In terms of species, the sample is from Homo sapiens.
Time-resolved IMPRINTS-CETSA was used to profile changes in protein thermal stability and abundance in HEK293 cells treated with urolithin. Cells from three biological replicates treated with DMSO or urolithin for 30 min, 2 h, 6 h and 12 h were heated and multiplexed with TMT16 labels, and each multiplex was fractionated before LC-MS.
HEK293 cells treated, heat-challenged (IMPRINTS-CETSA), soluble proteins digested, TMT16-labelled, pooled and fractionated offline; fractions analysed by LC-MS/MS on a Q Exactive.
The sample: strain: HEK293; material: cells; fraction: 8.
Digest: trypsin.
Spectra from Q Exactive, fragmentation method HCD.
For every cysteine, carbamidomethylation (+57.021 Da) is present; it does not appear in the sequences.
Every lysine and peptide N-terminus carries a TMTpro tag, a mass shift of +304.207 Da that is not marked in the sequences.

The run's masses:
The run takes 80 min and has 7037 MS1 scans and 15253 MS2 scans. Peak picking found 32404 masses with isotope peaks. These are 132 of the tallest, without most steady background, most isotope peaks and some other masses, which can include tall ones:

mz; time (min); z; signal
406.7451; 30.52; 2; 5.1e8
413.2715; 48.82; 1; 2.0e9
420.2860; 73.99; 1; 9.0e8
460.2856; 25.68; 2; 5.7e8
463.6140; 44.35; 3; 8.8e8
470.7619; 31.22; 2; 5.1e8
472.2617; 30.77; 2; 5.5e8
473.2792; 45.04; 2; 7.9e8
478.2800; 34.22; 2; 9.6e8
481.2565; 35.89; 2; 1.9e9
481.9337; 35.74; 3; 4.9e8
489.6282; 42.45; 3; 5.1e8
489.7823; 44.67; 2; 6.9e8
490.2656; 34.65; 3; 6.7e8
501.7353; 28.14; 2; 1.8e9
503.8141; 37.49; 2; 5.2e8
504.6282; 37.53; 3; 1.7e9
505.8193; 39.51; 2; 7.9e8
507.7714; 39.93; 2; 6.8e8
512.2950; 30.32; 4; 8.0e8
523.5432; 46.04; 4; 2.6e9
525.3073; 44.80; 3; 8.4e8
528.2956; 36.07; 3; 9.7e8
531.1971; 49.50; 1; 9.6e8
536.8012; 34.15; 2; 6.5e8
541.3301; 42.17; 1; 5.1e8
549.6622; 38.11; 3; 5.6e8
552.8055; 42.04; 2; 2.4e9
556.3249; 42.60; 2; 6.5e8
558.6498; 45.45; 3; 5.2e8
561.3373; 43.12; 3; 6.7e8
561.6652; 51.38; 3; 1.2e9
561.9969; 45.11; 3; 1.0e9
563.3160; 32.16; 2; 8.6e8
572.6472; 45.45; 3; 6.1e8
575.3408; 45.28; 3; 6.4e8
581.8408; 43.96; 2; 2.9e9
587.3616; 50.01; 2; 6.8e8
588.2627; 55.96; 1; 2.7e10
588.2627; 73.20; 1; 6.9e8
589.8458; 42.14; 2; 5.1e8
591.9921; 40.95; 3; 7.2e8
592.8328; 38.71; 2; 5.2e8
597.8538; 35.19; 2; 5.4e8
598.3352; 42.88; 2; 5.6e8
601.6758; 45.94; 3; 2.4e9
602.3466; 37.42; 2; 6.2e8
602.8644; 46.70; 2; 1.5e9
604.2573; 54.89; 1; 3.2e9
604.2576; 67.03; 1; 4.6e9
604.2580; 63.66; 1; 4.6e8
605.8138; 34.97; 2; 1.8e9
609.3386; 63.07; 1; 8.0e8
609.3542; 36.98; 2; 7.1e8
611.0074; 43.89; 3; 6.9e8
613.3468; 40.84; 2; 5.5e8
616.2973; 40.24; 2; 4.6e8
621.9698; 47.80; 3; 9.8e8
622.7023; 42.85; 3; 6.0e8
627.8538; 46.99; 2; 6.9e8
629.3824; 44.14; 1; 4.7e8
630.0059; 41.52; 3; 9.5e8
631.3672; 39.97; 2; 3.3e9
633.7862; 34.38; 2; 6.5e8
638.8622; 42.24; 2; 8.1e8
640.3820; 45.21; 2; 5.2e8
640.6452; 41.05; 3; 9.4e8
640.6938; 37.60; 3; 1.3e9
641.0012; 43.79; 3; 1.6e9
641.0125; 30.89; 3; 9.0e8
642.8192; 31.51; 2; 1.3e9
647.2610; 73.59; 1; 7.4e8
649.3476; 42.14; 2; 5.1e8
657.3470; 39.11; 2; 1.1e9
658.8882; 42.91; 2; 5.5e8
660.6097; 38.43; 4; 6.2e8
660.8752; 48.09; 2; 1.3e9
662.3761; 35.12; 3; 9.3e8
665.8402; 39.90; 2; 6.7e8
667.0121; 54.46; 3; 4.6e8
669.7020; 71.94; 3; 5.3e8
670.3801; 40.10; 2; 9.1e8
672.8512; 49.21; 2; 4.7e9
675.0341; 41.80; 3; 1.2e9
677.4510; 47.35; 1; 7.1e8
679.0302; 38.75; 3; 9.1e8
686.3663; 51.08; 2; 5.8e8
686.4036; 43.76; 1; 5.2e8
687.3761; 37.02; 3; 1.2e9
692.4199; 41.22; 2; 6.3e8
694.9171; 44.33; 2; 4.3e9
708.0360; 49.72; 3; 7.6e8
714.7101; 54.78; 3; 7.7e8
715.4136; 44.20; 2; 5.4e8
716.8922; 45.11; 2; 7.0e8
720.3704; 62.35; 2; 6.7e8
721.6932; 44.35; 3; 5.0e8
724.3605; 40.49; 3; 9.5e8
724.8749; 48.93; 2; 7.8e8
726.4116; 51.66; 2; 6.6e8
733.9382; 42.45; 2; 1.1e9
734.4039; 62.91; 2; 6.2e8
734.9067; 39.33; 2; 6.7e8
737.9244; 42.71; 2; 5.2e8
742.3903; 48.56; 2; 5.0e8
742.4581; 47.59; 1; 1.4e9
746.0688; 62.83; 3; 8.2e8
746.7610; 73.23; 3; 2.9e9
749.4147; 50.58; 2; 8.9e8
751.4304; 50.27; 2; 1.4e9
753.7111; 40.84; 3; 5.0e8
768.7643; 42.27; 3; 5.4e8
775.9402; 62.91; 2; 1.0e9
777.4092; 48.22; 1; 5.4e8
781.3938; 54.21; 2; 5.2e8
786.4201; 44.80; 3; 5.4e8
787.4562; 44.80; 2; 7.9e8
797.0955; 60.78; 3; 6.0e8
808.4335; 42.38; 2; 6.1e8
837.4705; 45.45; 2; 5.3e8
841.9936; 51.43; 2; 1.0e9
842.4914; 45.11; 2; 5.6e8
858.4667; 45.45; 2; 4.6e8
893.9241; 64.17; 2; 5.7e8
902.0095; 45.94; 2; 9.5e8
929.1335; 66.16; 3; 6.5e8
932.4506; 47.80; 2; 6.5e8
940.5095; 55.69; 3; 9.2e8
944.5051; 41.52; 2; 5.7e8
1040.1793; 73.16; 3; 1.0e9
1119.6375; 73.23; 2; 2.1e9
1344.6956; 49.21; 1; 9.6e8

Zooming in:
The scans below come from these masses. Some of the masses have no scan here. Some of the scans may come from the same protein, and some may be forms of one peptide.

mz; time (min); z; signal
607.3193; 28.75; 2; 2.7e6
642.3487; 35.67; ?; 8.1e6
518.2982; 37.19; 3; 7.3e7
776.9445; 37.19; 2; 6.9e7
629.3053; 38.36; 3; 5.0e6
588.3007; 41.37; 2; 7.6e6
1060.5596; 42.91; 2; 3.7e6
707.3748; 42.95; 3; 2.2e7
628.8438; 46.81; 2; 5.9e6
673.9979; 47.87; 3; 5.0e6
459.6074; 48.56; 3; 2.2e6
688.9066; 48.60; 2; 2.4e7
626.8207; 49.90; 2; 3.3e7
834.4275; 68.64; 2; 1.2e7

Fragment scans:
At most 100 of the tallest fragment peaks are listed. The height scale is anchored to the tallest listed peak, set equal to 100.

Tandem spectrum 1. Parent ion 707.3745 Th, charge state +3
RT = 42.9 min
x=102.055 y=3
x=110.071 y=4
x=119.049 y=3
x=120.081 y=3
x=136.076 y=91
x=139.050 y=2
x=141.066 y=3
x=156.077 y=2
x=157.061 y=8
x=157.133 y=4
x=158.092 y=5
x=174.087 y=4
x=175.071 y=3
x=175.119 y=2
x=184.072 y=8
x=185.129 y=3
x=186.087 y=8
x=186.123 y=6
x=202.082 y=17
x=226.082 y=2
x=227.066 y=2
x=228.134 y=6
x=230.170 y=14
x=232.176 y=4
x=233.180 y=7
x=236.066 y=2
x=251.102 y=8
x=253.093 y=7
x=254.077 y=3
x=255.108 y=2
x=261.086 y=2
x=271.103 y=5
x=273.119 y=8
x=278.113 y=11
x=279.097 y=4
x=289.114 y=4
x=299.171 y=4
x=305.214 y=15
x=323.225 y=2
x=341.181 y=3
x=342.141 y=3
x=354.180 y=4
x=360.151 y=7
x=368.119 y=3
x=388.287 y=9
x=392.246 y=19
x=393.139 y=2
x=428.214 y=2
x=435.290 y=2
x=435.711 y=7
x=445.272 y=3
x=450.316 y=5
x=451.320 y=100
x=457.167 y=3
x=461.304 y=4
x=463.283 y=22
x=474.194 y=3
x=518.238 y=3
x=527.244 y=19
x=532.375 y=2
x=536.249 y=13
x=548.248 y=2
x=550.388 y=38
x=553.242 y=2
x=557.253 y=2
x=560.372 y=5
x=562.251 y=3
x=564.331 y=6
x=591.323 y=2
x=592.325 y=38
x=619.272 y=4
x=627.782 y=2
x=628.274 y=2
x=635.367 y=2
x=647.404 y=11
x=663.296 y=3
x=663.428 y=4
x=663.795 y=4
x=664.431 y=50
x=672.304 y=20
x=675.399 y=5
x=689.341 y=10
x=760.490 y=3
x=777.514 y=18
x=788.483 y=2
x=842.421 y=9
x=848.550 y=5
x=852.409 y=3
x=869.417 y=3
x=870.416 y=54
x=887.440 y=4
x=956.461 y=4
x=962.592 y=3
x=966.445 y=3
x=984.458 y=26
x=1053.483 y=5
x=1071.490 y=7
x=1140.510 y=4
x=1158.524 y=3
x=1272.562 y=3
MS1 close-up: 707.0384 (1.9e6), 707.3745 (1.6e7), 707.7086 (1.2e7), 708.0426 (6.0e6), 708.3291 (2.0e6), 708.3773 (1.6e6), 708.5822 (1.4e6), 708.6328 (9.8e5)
Top hit: SAEDYNSSNALNVK
Posterior probability: 0.99
Protein: Serine/threonine-protein kinase PAK 1 (PAK1, Q13153)
Peak assignments:
102.055 → E immonium
136.076 → Y immonium
157.061 → internal-SS-H2O
157.133 → internal-AL-CO
158.092 → internal-NA-CO
174.087 → internal-NS-CO
175.071 → internal-SS
184.072 → internal-NS-H2O
185.129 → internal-AL
186.087 → internal-NA
202.082 → internal-NS
228.134 → internal-LN
251.102 → internal-DY-CO
255.108 → internal-SNA-H2O
271.103 → internal-NSS-H2O
273.119 → internal-SNA
278.113 → internal-YN
279.097 → internal-DY
289.114 → internal-NSS
299.171 → internal-NAL
305.214 → intact tag
360.151 → internal-SSNA
392.246 → b1
393.139 → internal-DYN
435.290 → a2
445.272 → b2-H2O
451.320 → y1
463.283 → b2
532.375 → y2-H2O
550.388 → y2
564.331 → a3
592.325 → b3
647.404 → y3-NH3
664.431 → y3
689.341 → b4-H2O
760.490 → y4-NH3
777.514 → y4
842.421 → a5
848.550 → y5
852.409 → b5-H2O
870.416 → b5
956.461 → a6
962.592 → y6
966.445 → b6-H2O
984.458 → b6
1053.483 → b7-H2O
1071.490 → b7
1140.510 → b8-H2O
1158.524 → b8
1272.562 → b9

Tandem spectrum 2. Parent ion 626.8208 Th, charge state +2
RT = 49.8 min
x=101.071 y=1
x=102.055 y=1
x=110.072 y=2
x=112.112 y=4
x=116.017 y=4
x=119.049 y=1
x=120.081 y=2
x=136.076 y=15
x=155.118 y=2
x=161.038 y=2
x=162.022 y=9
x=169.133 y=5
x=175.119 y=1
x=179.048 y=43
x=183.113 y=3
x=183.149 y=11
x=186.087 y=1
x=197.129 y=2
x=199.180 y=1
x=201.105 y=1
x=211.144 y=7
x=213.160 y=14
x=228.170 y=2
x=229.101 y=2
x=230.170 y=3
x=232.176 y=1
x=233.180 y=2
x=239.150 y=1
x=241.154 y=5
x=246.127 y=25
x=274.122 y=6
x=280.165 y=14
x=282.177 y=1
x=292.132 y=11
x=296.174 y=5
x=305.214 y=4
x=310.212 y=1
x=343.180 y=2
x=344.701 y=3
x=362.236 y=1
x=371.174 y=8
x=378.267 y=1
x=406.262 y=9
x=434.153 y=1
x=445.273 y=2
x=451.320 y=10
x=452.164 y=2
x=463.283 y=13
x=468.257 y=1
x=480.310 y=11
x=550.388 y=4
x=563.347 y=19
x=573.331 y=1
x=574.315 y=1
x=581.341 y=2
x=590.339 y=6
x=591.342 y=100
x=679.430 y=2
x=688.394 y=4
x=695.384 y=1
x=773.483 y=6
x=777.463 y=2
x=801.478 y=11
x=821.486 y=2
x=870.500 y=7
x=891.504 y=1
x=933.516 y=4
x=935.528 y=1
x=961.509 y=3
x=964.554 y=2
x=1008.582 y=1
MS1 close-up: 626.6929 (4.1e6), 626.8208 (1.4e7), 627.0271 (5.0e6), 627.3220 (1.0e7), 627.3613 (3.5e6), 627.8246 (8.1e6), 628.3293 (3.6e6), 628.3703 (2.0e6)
Top hit: TGQPLCIC
Posterior probability: 0.99
Protein: Histidine--tRNA ligase, cytoplasmic (HARS1, P12081)
Peak assignments:
101.071 → Q immonium
161.038 → y1-H2O
179.048 → y1
183.149 → internal-PL-CO
186.087 → internal-GQ
211.144 → internal-PL
274.122 → y2-H2O
292.132 → y2
305.214 → intact tag
371.174 → internal-PLC
378.267 → a1
406.262 → b1
434.153 → y3-H2O
445.273 → b2-H2O
452.164 → y3
463.283 → b2
563.347 → a3
573.331 → b3-H2O
574.315 → b3-NH3
591.342 → b3
688.394 → b4
773.483 → a5
801.478 → b5
933.516 → a6
961.509 → b6

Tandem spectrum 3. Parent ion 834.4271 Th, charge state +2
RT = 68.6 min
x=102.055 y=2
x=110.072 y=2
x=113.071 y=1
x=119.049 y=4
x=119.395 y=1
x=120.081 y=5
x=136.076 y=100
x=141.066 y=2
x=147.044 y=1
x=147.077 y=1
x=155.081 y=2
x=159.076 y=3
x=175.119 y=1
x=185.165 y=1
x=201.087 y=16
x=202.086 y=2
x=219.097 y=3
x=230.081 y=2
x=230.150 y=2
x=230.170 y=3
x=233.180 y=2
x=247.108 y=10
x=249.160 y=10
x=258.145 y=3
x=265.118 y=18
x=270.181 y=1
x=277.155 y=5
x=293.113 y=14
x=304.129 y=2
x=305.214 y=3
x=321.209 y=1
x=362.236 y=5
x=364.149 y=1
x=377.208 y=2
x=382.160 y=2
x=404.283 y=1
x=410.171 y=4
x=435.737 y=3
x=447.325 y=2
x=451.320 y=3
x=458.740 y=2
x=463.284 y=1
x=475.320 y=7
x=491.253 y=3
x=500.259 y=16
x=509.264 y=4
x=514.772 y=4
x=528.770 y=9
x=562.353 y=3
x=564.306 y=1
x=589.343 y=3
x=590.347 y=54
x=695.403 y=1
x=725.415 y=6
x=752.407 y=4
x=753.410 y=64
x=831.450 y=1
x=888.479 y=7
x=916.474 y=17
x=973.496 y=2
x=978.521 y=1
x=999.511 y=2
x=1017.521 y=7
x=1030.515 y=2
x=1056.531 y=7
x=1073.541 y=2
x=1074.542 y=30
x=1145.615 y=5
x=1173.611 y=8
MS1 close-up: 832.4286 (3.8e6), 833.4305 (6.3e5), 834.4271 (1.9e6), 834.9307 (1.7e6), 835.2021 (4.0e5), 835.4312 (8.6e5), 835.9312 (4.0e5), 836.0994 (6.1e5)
Top hit: GLDYYTGVIYEA
Posterior probability: 0.99
Protein: Histidine--tRNA ligase, cytoplasmic (HARS1, P12081) (or a close relative)
Peak assignments:
102.055 → E immonium
136.076 → Y immonium
141.066 → internal-TG-H2O
159.076 → internal-TG
201.087 → y2-H2O
219.097 → y2
247.108 → internal-YT-H2O
249.160 → internal-IY-CO
258.145 → internal-TGV
265.118 → internal-YT
270.181 → internal-GVI
277.155 → internal-IY
293.113 → internal-YE
305.214 → intact tag
362.236 → b1
364.149 → y3-H2O
382.160 → y3
447.325 → a2
475.320 → b2
562.353 → a3
590.347 → b3
725.415 → a4
753.410 → b4
888.479 → a5
916.474 → b5
999.511 → b6-H2O
1017.521 → b6
1056.531 → b7-H2O
1074.542 → b7
1145.615 → a8
1173.611 → b8

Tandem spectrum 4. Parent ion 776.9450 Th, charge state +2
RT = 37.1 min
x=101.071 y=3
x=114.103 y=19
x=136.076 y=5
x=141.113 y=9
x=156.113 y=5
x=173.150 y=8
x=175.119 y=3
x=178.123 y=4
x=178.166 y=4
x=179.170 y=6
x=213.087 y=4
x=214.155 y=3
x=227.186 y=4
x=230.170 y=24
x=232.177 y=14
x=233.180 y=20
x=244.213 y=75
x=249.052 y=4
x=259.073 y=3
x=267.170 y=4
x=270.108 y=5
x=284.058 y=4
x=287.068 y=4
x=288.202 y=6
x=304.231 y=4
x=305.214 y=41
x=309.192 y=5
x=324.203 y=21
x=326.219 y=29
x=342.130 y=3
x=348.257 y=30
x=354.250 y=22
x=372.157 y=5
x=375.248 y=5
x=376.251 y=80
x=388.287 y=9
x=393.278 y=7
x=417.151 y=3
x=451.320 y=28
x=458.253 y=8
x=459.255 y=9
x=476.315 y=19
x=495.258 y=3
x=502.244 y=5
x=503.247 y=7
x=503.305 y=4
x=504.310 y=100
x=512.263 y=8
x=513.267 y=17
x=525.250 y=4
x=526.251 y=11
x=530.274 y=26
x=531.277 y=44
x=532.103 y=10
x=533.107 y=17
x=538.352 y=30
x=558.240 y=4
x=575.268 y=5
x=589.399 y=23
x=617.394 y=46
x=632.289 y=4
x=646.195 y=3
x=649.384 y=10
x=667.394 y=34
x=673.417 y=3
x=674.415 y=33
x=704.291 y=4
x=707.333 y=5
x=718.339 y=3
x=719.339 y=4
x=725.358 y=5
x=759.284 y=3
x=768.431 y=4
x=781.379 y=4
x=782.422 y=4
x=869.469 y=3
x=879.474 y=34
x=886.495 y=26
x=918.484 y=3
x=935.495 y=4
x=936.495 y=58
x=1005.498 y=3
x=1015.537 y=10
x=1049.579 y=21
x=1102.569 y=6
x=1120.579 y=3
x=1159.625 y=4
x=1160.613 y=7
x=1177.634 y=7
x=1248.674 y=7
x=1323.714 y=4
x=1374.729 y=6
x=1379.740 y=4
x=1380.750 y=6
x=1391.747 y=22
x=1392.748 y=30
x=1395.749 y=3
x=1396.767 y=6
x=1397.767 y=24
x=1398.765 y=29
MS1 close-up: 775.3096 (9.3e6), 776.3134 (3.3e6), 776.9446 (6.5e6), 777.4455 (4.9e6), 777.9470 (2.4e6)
Top hit: AQLGPDESK
Posterior probability: 0.99
Protein: Histidine--tRNA ligase, cytoplasmic (HARS1, P12081)
Peak assignments:
101.071 → Q immonium
213.087 → internal-PD
270.108 → internal-GPD
305.214 → intact tag
342.130 → internal-PDE
348.257 → a1
376.251 → b1
451.320 → y1
476.315 → a2
504.310 → b2
538.352 → y2
589.399 → a3
617.394 → b3
649.384 → y3-H2O
667.394 → y3
674.415 → b4
768.431 → parent-NH3 2+
782.422 → y4
869.469 → b6-NH3
879.474 → y5
886.495 → b6
918.484 → y6-H2O
936.495 → y6
1015.537 → b7
1049.579 → y7
1102.569 → b8
1159.625 → y8-H2O
1160.613 → y8-NH3
1177.634 → y8

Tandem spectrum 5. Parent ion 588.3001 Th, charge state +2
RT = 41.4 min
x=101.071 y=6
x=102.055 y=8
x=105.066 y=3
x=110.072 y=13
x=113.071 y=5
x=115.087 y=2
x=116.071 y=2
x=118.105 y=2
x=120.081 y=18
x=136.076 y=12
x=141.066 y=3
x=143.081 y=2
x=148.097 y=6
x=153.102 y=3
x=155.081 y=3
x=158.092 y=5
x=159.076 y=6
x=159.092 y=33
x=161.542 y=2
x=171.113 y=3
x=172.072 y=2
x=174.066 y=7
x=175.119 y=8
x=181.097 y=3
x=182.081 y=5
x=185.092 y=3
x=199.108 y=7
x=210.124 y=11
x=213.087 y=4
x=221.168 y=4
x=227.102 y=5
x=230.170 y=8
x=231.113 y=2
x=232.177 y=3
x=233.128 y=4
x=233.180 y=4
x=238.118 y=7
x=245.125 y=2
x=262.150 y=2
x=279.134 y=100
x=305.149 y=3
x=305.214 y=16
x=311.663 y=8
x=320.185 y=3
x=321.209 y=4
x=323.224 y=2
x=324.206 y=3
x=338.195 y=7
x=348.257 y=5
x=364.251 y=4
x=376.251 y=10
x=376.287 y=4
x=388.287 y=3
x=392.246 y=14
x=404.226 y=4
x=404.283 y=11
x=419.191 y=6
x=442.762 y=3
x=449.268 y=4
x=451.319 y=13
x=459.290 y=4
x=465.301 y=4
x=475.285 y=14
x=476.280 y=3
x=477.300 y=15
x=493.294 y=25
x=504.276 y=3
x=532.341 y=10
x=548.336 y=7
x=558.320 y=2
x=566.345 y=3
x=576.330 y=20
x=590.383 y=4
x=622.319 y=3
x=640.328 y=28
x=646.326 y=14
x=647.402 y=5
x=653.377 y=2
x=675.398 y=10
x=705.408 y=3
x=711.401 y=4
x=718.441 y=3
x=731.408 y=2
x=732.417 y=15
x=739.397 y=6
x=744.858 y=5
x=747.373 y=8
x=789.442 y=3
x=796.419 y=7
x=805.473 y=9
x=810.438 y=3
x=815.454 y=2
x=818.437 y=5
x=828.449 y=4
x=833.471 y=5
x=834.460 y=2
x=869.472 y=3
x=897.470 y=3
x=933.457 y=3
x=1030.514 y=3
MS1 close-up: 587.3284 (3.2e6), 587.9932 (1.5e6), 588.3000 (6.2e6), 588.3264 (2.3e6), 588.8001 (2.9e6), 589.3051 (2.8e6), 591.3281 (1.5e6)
Top hit: STM[Oxidation]VGTPY
Posterior probability: 0.99
Protein: Serine/threonine-protein kinase PAK 1 (PAK1, Q13153) (or a close relative)
Peak assignments:
136.076 → Y immonium
182.081 → y1
279.134 → y2
305.214 → intact tag
364.251 → a1
392.246 → b1
419.191 → y4-H2O
465.301 → a2
475.285 → b2-H2O
493.294 → b2
576.330 → b3-CH4SO
622.319 → b3-H2O
640.328 → b3
675.398 → b4-CH4SO
711.401 → a4
732.417 → b5-CH4SO
739.397 → b4
796.419 → b5
833.471 → b6-CH4SO
869.472 → a6
897.470 → b6

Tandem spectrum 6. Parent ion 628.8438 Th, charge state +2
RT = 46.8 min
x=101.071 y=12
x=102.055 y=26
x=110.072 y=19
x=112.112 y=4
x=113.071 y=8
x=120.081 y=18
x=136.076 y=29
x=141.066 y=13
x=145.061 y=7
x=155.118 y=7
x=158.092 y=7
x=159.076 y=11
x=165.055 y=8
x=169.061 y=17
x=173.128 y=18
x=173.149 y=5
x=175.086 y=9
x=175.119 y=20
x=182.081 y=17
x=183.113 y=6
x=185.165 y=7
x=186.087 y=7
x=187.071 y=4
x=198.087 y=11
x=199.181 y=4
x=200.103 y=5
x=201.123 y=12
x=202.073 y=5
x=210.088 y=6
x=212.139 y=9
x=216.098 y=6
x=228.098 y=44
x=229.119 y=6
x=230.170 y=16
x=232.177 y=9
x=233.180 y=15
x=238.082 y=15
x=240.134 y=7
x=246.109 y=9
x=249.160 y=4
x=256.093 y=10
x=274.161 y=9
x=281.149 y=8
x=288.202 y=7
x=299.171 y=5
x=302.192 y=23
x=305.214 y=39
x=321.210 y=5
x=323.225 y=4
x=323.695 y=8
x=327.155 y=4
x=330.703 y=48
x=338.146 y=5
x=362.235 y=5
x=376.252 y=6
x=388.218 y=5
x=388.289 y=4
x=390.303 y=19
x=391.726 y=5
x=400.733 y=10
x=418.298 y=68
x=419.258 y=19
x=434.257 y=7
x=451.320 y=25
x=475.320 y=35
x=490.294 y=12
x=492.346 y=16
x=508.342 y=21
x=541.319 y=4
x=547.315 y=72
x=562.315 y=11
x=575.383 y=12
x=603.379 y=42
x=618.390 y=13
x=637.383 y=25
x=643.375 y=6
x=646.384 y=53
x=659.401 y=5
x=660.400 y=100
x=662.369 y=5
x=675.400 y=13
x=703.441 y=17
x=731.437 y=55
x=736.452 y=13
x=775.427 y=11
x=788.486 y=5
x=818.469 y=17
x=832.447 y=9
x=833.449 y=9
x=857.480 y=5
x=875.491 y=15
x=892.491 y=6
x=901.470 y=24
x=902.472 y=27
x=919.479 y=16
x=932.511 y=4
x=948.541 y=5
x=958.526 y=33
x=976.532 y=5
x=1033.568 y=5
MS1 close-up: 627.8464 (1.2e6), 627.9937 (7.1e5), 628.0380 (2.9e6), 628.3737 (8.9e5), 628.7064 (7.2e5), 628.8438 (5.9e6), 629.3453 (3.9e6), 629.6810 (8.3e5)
Top hit: IGQGASGTVY
Posterior probability: 0.99
Protein: Serine/threonine-protein kinase PAK 1 (PAK1, Q13153) (or a close relative)
Peak assignments:
101.071 → Q immonium
136.076 → Y immonium
182.081 → y1
198.087 → internal-GAS-H2O
216.098 → internal-GAS
228.098 → internal-SGT-H2O
246.109 → internal-SGT
281.149 → y2
305.214 → intact tag
390.303 → a1
418.298 → b1
475.320 → b2
575.383 → a3
603.379 → b3
643.375 → b4-NH3
660.400 → b4
703.441 → a5
731.437 → b5
818.469 → b6
857.480 → b7-H2O
875.491 → b7
948.541 → a8
958.526 → b8-H2O
976.532 → b8

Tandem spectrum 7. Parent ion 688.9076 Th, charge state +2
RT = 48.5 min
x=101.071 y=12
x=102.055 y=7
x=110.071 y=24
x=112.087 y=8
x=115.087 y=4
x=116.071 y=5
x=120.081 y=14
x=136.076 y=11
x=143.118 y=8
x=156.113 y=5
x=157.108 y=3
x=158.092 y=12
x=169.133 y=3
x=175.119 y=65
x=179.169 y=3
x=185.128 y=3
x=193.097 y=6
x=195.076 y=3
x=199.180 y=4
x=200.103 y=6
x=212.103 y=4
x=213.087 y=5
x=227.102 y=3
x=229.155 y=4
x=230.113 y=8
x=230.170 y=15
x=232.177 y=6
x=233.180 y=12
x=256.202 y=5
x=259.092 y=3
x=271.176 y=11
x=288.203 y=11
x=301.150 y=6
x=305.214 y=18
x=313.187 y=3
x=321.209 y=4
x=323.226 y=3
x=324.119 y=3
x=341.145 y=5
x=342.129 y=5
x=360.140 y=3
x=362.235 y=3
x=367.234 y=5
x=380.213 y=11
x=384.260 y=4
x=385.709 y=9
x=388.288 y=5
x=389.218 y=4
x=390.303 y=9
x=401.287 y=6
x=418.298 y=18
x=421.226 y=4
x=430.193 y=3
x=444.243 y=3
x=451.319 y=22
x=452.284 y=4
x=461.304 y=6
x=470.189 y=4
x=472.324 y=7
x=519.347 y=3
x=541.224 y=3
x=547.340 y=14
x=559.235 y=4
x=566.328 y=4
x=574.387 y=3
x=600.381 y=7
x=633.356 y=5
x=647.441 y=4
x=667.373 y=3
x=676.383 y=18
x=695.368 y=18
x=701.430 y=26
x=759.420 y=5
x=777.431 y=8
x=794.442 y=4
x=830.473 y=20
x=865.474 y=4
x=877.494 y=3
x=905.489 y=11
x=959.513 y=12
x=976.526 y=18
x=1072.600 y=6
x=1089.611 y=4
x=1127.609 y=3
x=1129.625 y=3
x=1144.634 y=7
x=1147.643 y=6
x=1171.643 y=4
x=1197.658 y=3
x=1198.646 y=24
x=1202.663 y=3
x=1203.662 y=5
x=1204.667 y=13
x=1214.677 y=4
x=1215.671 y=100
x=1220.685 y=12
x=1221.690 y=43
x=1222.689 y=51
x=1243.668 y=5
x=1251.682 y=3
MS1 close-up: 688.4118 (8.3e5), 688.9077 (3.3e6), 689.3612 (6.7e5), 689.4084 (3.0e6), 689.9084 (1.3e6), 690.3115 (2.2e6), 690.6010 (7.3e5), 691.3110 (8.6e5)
Top hit: LEETQALLR
Posterior probability: 0.99
Protein: Dynactin subunit 1 (DCTN1, Q14203)
Peak assignments:
101.071 → Q immonium
102.055 → E immonium
112.087 → R-NH3 immonium
157.108 → y1-H2O
158.092 → y1-NH3
175.119 → y1
271.176 → y2-NH3
288.203 → y2
301.150 → internal-TQA
305.214 → intact tag
313.187 → internal-QAL
342.129 → internal-EET-H2O
360.140 → internal-EET
384.260 → y3-NH3
390.303 → a1
401.287 → y3
418.298 → b1
430.193 → internal-ETQA
472.324 → y4
519.347 → a2
547.340 → b2
600.381 → y5
676.383 → b3
701.430 → y6
759.420 → b4-H2O
777.431 → b4
830.473 → y7
877.494 → a5
905.489 → b5
959.513 → y8
976.526 → b6
1089.611 → b7

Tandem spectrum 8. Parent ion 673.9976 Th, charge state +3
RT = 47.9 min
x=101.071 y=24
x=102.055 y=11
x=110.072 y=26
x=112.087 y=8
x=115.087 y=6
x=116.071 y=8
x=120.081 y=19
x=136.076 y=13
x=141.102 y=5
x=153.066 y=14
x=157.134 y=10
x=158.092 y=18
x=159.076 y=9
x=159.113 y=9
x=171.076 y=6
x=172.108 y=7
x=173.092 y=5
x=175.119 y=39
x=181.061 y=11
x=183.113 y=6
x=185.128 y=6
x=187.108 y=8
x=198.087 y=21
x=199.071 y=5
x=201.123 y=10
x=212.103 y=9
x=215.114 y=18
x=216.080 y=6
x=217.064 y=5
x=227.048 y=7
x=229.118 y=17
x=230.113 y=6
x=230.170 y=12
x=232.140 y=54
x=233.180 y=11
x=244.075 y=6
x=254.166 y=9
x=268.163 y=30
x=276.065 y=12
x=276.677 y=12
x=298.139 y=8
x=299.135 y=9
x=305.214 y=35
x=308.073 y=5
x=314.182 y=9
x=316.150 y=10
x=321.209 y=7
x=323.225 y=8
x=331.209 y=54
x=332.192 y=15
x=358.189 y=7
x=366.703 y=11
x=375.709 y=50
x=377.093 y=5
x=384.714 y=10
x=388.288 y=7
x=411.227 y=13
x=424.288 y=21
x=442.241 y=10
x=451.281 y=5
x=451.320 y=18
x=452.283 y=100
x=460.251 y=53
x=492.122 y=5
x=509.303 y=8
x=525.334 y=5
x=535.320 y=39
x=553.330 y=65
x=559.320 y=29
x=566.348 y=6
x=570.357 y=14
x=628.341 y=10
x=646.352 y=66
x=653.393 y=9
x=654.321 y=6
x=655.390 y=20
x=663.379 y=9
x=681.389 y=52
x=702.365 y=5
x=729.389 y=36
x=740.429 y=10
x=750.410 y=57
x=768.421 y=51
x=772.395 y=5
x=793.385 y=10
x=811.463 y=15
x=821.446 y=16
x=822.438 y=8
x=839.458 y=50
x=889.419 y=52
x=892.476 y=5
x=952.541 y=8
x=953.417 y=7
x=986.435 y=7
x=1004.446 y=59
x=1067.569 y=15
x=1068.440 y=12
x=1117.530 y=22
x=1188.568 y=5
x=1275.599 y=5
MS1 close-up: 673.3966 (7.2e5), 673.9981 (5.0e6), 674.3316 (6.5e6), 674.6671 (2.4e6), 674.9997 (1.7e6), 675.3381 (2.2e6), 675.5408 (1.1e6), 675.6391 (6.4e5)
Top hit: FTQSALDCM[Oxidation]SVEVGR
Posterior probability: 0.99
Protein: Dynactin subunit 1 (DCTN1, Q14203)
Peak assignments:
101.071 → Q immonium
102.055 → E immonium
112.087 → R-NH3 immonium
120.081 → F immonium
157.134 → internal-AL-CO
158.092 → y1-NH3
159.076 → internal-SA
159.113 → internal-SV-CO
175.119 → y1
185.128 → internal-AL
187.108 → internal-SV
201.123 → internal-LD-CO
212.103 → internal-TQ-H2O
215.114 → y2-NH3
229.118 → internal-LD
230.113 → internal-TQ
232.140 → y2
276.065 → internal-DC
298.139 → internal-SVE-H2O
305.214 → intact tag
308.073 → internal-CM[Oxidation]
314.182 → y3-NH3
316.150 → internal-SVE
331.209 → y3
424.288 → a1
442.241 → y4-H2O
452.283 → b1
460.251 → y4
525.334 → a2
535.320 → b2-H2O
553.330 → b2
559.320 → y5
628.341 → y6-H2O
646.352 → y6
653.393 → a3
663.379 → b3-H2O
681.389 → b3
729.389 → y7-CH4SO
740.429 → a4
750.410 → b4-H2O
768.421 → b4
793.385 → y7
811.463 → a5
821.446 → b5-H2O
822.438 → b5-NH3
839.458 → b5
889.419 → y8-CH4SO
952.541 → b6
953.417 → y8
1004.446 → y9-CH4SO
1067.569 → b7
1068.440 → y9
1117.530 → y10-CH4SO
1188.568 → y11-CH4SO
1275.599 → y12-CH4SO

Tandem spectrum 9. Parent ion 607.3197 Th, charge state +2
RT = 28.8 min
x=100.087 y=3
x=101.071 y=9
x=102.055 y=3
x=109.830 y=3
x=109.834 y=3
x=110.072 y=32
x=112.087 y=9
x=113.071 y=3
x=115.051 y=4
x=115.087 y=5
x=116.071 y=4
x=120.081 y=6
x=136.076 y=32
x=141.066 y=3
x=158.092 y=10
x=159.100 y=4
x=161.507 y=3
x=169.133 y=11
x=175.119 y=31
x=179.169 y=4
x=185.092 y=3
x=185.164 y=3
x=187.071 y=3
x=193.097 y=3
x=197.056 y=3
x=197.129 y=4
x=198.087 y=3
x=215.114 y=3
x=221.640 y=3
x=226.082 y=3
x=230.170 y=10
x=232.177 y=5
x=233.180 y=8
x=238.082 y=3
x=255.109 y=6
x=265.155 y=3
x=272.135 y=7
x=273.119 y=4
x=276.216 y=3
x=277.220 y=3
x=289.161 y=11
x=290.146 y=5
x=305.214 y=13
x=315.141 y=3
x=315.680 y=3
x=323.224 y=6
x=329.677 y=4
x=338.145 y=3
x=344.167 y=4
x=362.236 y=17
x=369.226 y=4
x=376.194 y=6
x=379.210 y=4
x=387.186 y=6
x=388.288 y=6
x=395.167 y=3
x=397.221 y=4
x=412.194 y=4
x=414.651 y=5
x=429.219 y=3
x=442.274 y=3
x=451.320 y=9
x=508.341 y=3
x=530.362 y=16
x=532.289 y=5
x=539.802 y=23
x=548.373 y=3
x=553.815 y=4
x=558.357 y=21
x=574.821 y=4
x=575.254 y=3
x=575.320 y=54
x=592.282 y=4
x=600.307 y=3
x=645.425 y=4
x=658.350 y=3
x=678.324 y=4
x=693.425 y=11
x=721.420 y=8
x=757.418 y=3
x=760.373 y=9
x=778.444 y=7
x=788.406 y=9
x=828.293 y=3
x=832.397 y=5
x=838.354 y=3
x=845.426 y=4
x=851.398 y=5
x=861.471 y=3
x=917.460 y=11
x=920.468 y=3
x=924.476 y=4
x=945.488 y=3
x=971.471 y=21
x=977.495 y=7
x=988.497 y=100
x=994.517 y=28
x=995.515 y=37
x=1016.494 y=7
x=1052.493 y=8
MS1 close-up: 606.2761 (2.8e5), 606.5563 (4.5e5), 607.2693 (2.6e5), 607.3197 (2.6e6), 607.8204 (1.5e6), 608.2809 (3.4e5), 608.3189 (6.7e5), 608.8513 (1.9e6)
Top hit: GPVYGM[Oxidation]NR
Posterior probability: 0.99
Protein: E3 SUMO-protein ligase RanBP2 (RANBP2, P49792)
Peak assignments:
112.087 → R-NH3 immonium
136.076 → Y immonium
158.092 → y1-NH3
175.119 → y1
272.135 → y2-NH3
289.161 → y2
305.214 → intact tag
362.236 → b1
429.219 → y4-CH4SO
530.362 → a3
558.357 → b3
575.320 → parent-CH4SO 2+
592.282 → y5-CH4SO
693.425 → a4
721.420 → b4
778.444 → b5
788.406 → y7-CH4SO

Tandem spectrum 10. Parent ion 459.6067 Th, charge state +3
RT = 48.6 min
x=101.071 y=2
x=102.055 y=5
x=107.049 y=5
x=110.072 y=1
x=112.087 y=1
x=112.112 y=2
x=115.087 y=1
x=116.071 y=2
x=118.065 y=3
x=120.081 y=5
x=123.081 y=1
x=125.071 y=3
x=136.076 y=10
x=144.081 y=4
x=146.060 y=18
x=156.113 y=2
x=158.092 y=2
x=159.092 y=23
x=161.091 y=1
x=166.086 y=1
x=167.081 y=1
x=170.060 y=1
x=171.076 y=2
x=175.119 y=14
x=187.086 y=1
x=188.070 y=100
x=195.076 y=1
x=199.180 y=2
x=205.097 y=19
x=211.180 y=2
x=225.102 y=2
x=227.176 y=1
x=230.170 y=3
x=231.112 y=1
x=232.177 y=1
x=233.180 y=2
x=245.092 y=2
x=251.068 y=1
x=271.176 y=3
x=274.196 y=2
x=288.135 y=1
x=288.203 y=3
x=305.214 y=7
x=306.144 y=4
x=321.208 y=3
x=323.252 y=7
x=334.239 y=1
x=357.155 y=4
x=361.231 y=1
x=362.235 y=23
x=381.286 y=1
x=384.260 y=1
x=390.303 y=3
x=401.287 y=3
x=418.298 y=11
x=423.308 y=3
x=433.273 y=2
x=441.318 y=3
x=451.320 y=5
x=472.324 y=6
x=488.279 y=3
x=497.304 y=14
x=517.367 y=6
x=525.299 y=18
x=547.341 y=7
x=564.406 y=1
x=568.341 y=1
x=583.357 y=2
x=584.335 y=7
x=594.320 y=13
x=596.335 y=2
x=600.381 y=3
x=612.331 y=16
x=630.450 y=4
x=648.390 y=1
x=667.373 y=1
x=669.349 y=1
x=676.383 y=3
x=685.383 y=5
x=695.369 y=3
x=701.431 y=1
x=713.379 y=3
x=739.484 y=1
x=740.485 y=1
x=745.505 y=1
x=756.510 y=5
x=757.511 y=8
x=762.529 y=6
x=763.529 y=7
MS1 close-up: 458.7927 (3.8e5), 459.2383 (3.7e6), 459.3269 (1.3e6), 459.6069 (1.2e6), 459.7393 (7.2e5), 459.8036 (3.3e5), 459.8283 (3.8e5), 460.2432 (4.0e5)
The same neutral mass as scan 7, at another charge and at about the same time. The peaks in common include scan 7's b2, b3, y1, y2, y3, y4, y5 and y6.
Top hit: LEETQALLR
Posterior probability: 0.90
Protein: Dynactin subunit 1 (DCTN1, Q14203)
Peak assignments:
101.071 → Q immonium
102.055 → E immonium
112.087 → R-NH3 immonium
158.092 → y1-NH3
175.119 → y1
271.176 → y2-NH3
288.203 → y2
305.214 → intact tag
384.260 → y3-NH3
390.303 → a1
401.287 → y3
418.298 → b1
472.324 → y4
547.341 → b2
583.357 → y5-NH3
600.381 → y5
648.390 → a3
676.383 → b3
701.431 → y6

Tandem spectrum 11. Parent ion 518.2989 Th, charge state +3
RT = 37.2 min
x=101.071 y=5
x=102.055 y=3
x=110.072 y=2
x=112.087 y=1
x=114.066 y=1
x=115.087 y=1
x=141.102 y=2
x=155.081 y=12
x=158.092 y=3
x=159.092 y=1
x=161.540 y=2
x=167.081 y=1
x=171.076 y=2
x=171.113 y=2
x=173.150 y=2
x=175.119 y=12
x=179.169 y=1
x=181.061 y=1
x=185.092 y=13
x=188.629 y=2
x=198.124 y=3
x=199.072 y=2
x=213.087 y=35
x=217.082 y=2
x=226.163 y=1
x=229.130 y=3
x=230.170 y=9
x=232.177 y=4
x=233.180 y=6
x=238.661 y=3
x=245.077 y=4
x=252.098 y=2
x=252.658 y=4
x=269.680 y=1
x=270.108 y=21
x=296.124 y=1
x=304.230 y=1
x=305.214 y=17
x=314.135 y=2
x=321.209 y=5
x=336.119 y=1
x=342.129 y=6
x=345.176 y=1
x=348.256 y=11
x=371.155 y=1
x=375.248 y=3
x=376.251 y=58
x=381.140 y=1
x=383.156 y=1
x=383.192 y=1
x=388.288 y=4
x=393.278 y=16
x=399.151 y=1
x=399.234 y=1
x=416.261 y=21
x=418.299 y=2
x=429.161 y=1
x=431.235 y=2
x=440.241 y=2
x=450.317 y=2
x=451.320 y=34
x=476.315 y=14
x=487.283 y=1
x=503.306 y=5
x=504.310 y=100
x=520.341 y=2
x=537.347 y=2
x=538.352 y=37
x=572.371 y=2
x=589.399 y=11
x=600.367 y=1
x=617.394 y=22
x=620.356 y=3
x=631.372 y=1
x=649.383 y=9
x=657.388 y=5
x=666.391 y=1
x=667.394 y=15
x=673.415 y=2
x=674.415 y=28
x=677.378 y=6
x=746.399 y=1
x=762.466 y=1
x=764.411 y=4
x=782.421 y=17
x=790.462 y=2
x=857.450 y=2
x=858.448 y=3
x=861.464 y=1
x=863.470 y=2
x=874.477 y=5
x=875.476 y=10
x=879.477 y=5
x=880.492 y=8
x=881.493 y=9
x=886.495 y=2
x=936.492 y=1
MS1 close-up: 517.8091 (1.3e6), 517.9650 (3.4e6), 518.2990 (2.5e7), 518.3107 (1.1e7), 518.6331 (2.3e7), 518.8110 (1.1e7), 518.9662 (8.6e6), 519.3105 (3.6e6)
The same neutral mass as scan 4, at another charge and at about the same time. Shared peaks include that scan's b4, b6, y1, y2, y3, y4, y5 and y6.
Top hit: AQLGPDESK
Posterior probability: 0.99
Protein: Histidine--tRNA ligase, cytoplasmic (HARS1, P12081)
Peak assignments:
101.071 → Q immonium
102.055 → E immonium
155.081 → internal-GP
171.113 → internal-LG
185.092 → internal-PD-CO
199.072 → internal-ES-H2O
213.087 → internal-PD
217.082 → internal-ES
226.163 → y1 2+
245.077 → internal-DE
269.680 → y2 2+
270.108 → internal-GPD
305.214 → intact tag
342.129 → internal-PDE
348.256 → a1
376.251 → b1
383.192 → internal-LGPD
399.151 → internal-GPDE
429.161 → internal-PDES
431.235 → y5-H2O 2+
440.241 → y5 2+
451.320 → y1
476.315 → a2
487.283 → b2-NH3
504.310 → b2
520.341 → y2-H2O
538.352 → y2
589.399 → a3
600.367 → b3-NH3
617.394 → b3
649.383 → y3-H2O
657.388 → b4-NH3
667.394 → y3
674.415 → b4
764.411 → y4-H2O
782.421 → y4
861.464 → y5-H2O
879.477 → y5
886.495 → b6
936.492 → y6

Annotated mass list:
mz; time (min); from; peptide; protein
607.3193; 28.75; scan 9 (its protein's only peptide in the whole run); GPVYGM[Oxidation]NR; RANBP2 (rests on one peptide)
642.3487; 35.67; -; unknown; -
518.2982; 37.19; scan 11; AQLGPDESK; HARS1
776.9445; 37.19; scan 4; AQLGPDESK; HARS1
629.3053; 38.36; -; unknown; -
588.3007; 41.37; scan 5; STM[Oxidation]VGTPY; PAK1 (or a close relative)
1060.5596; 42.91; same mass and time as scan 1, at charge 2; SAEDYNSSNALNVK; PAK1
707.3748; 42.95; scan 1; SAEDYNSSNALNVK; PAK1
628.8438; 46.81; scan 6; IGQGASGTVY; PAK1 (or a close relative)
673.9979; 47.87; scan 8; FTQSALDCM[Oxidation]SVEVGR; DCTN1
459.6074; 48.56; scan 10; LEETQALLR; DCTN1
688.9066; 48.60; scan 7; LEETQALLR; DCTN1
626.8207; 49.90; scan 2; TGQPLCIC; HARS1
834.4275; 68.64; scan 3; GLDYYTGVIYEA; HARS1 (or a close relative)

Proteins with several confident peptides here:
- Scans 1, 5 and 6: 3 peptides of Serine/threonine-protein kinase PAK 1 (PAK1, Q13153). These scans cover residues 149-162, 276-285 and 422-429 of its 545 residues. 2 of the peptides could also come from a close relative.
- Scans 2, 3, 4 and 11: 3 peptides of Histidine--tRNA ligase, cytoplasmic (HARS1, P12081). These scans cover residues 43-51, 327-338 and 502-509 of its 509 residues. 1 of the peptides could also come from a close relative.
- Scans 7, 8 and 10: 2 peptides of Dynactin subunit 1 (DCTN1, Q14203). These scans cover residues 752-766 and 998-1006 of its 1278 residues.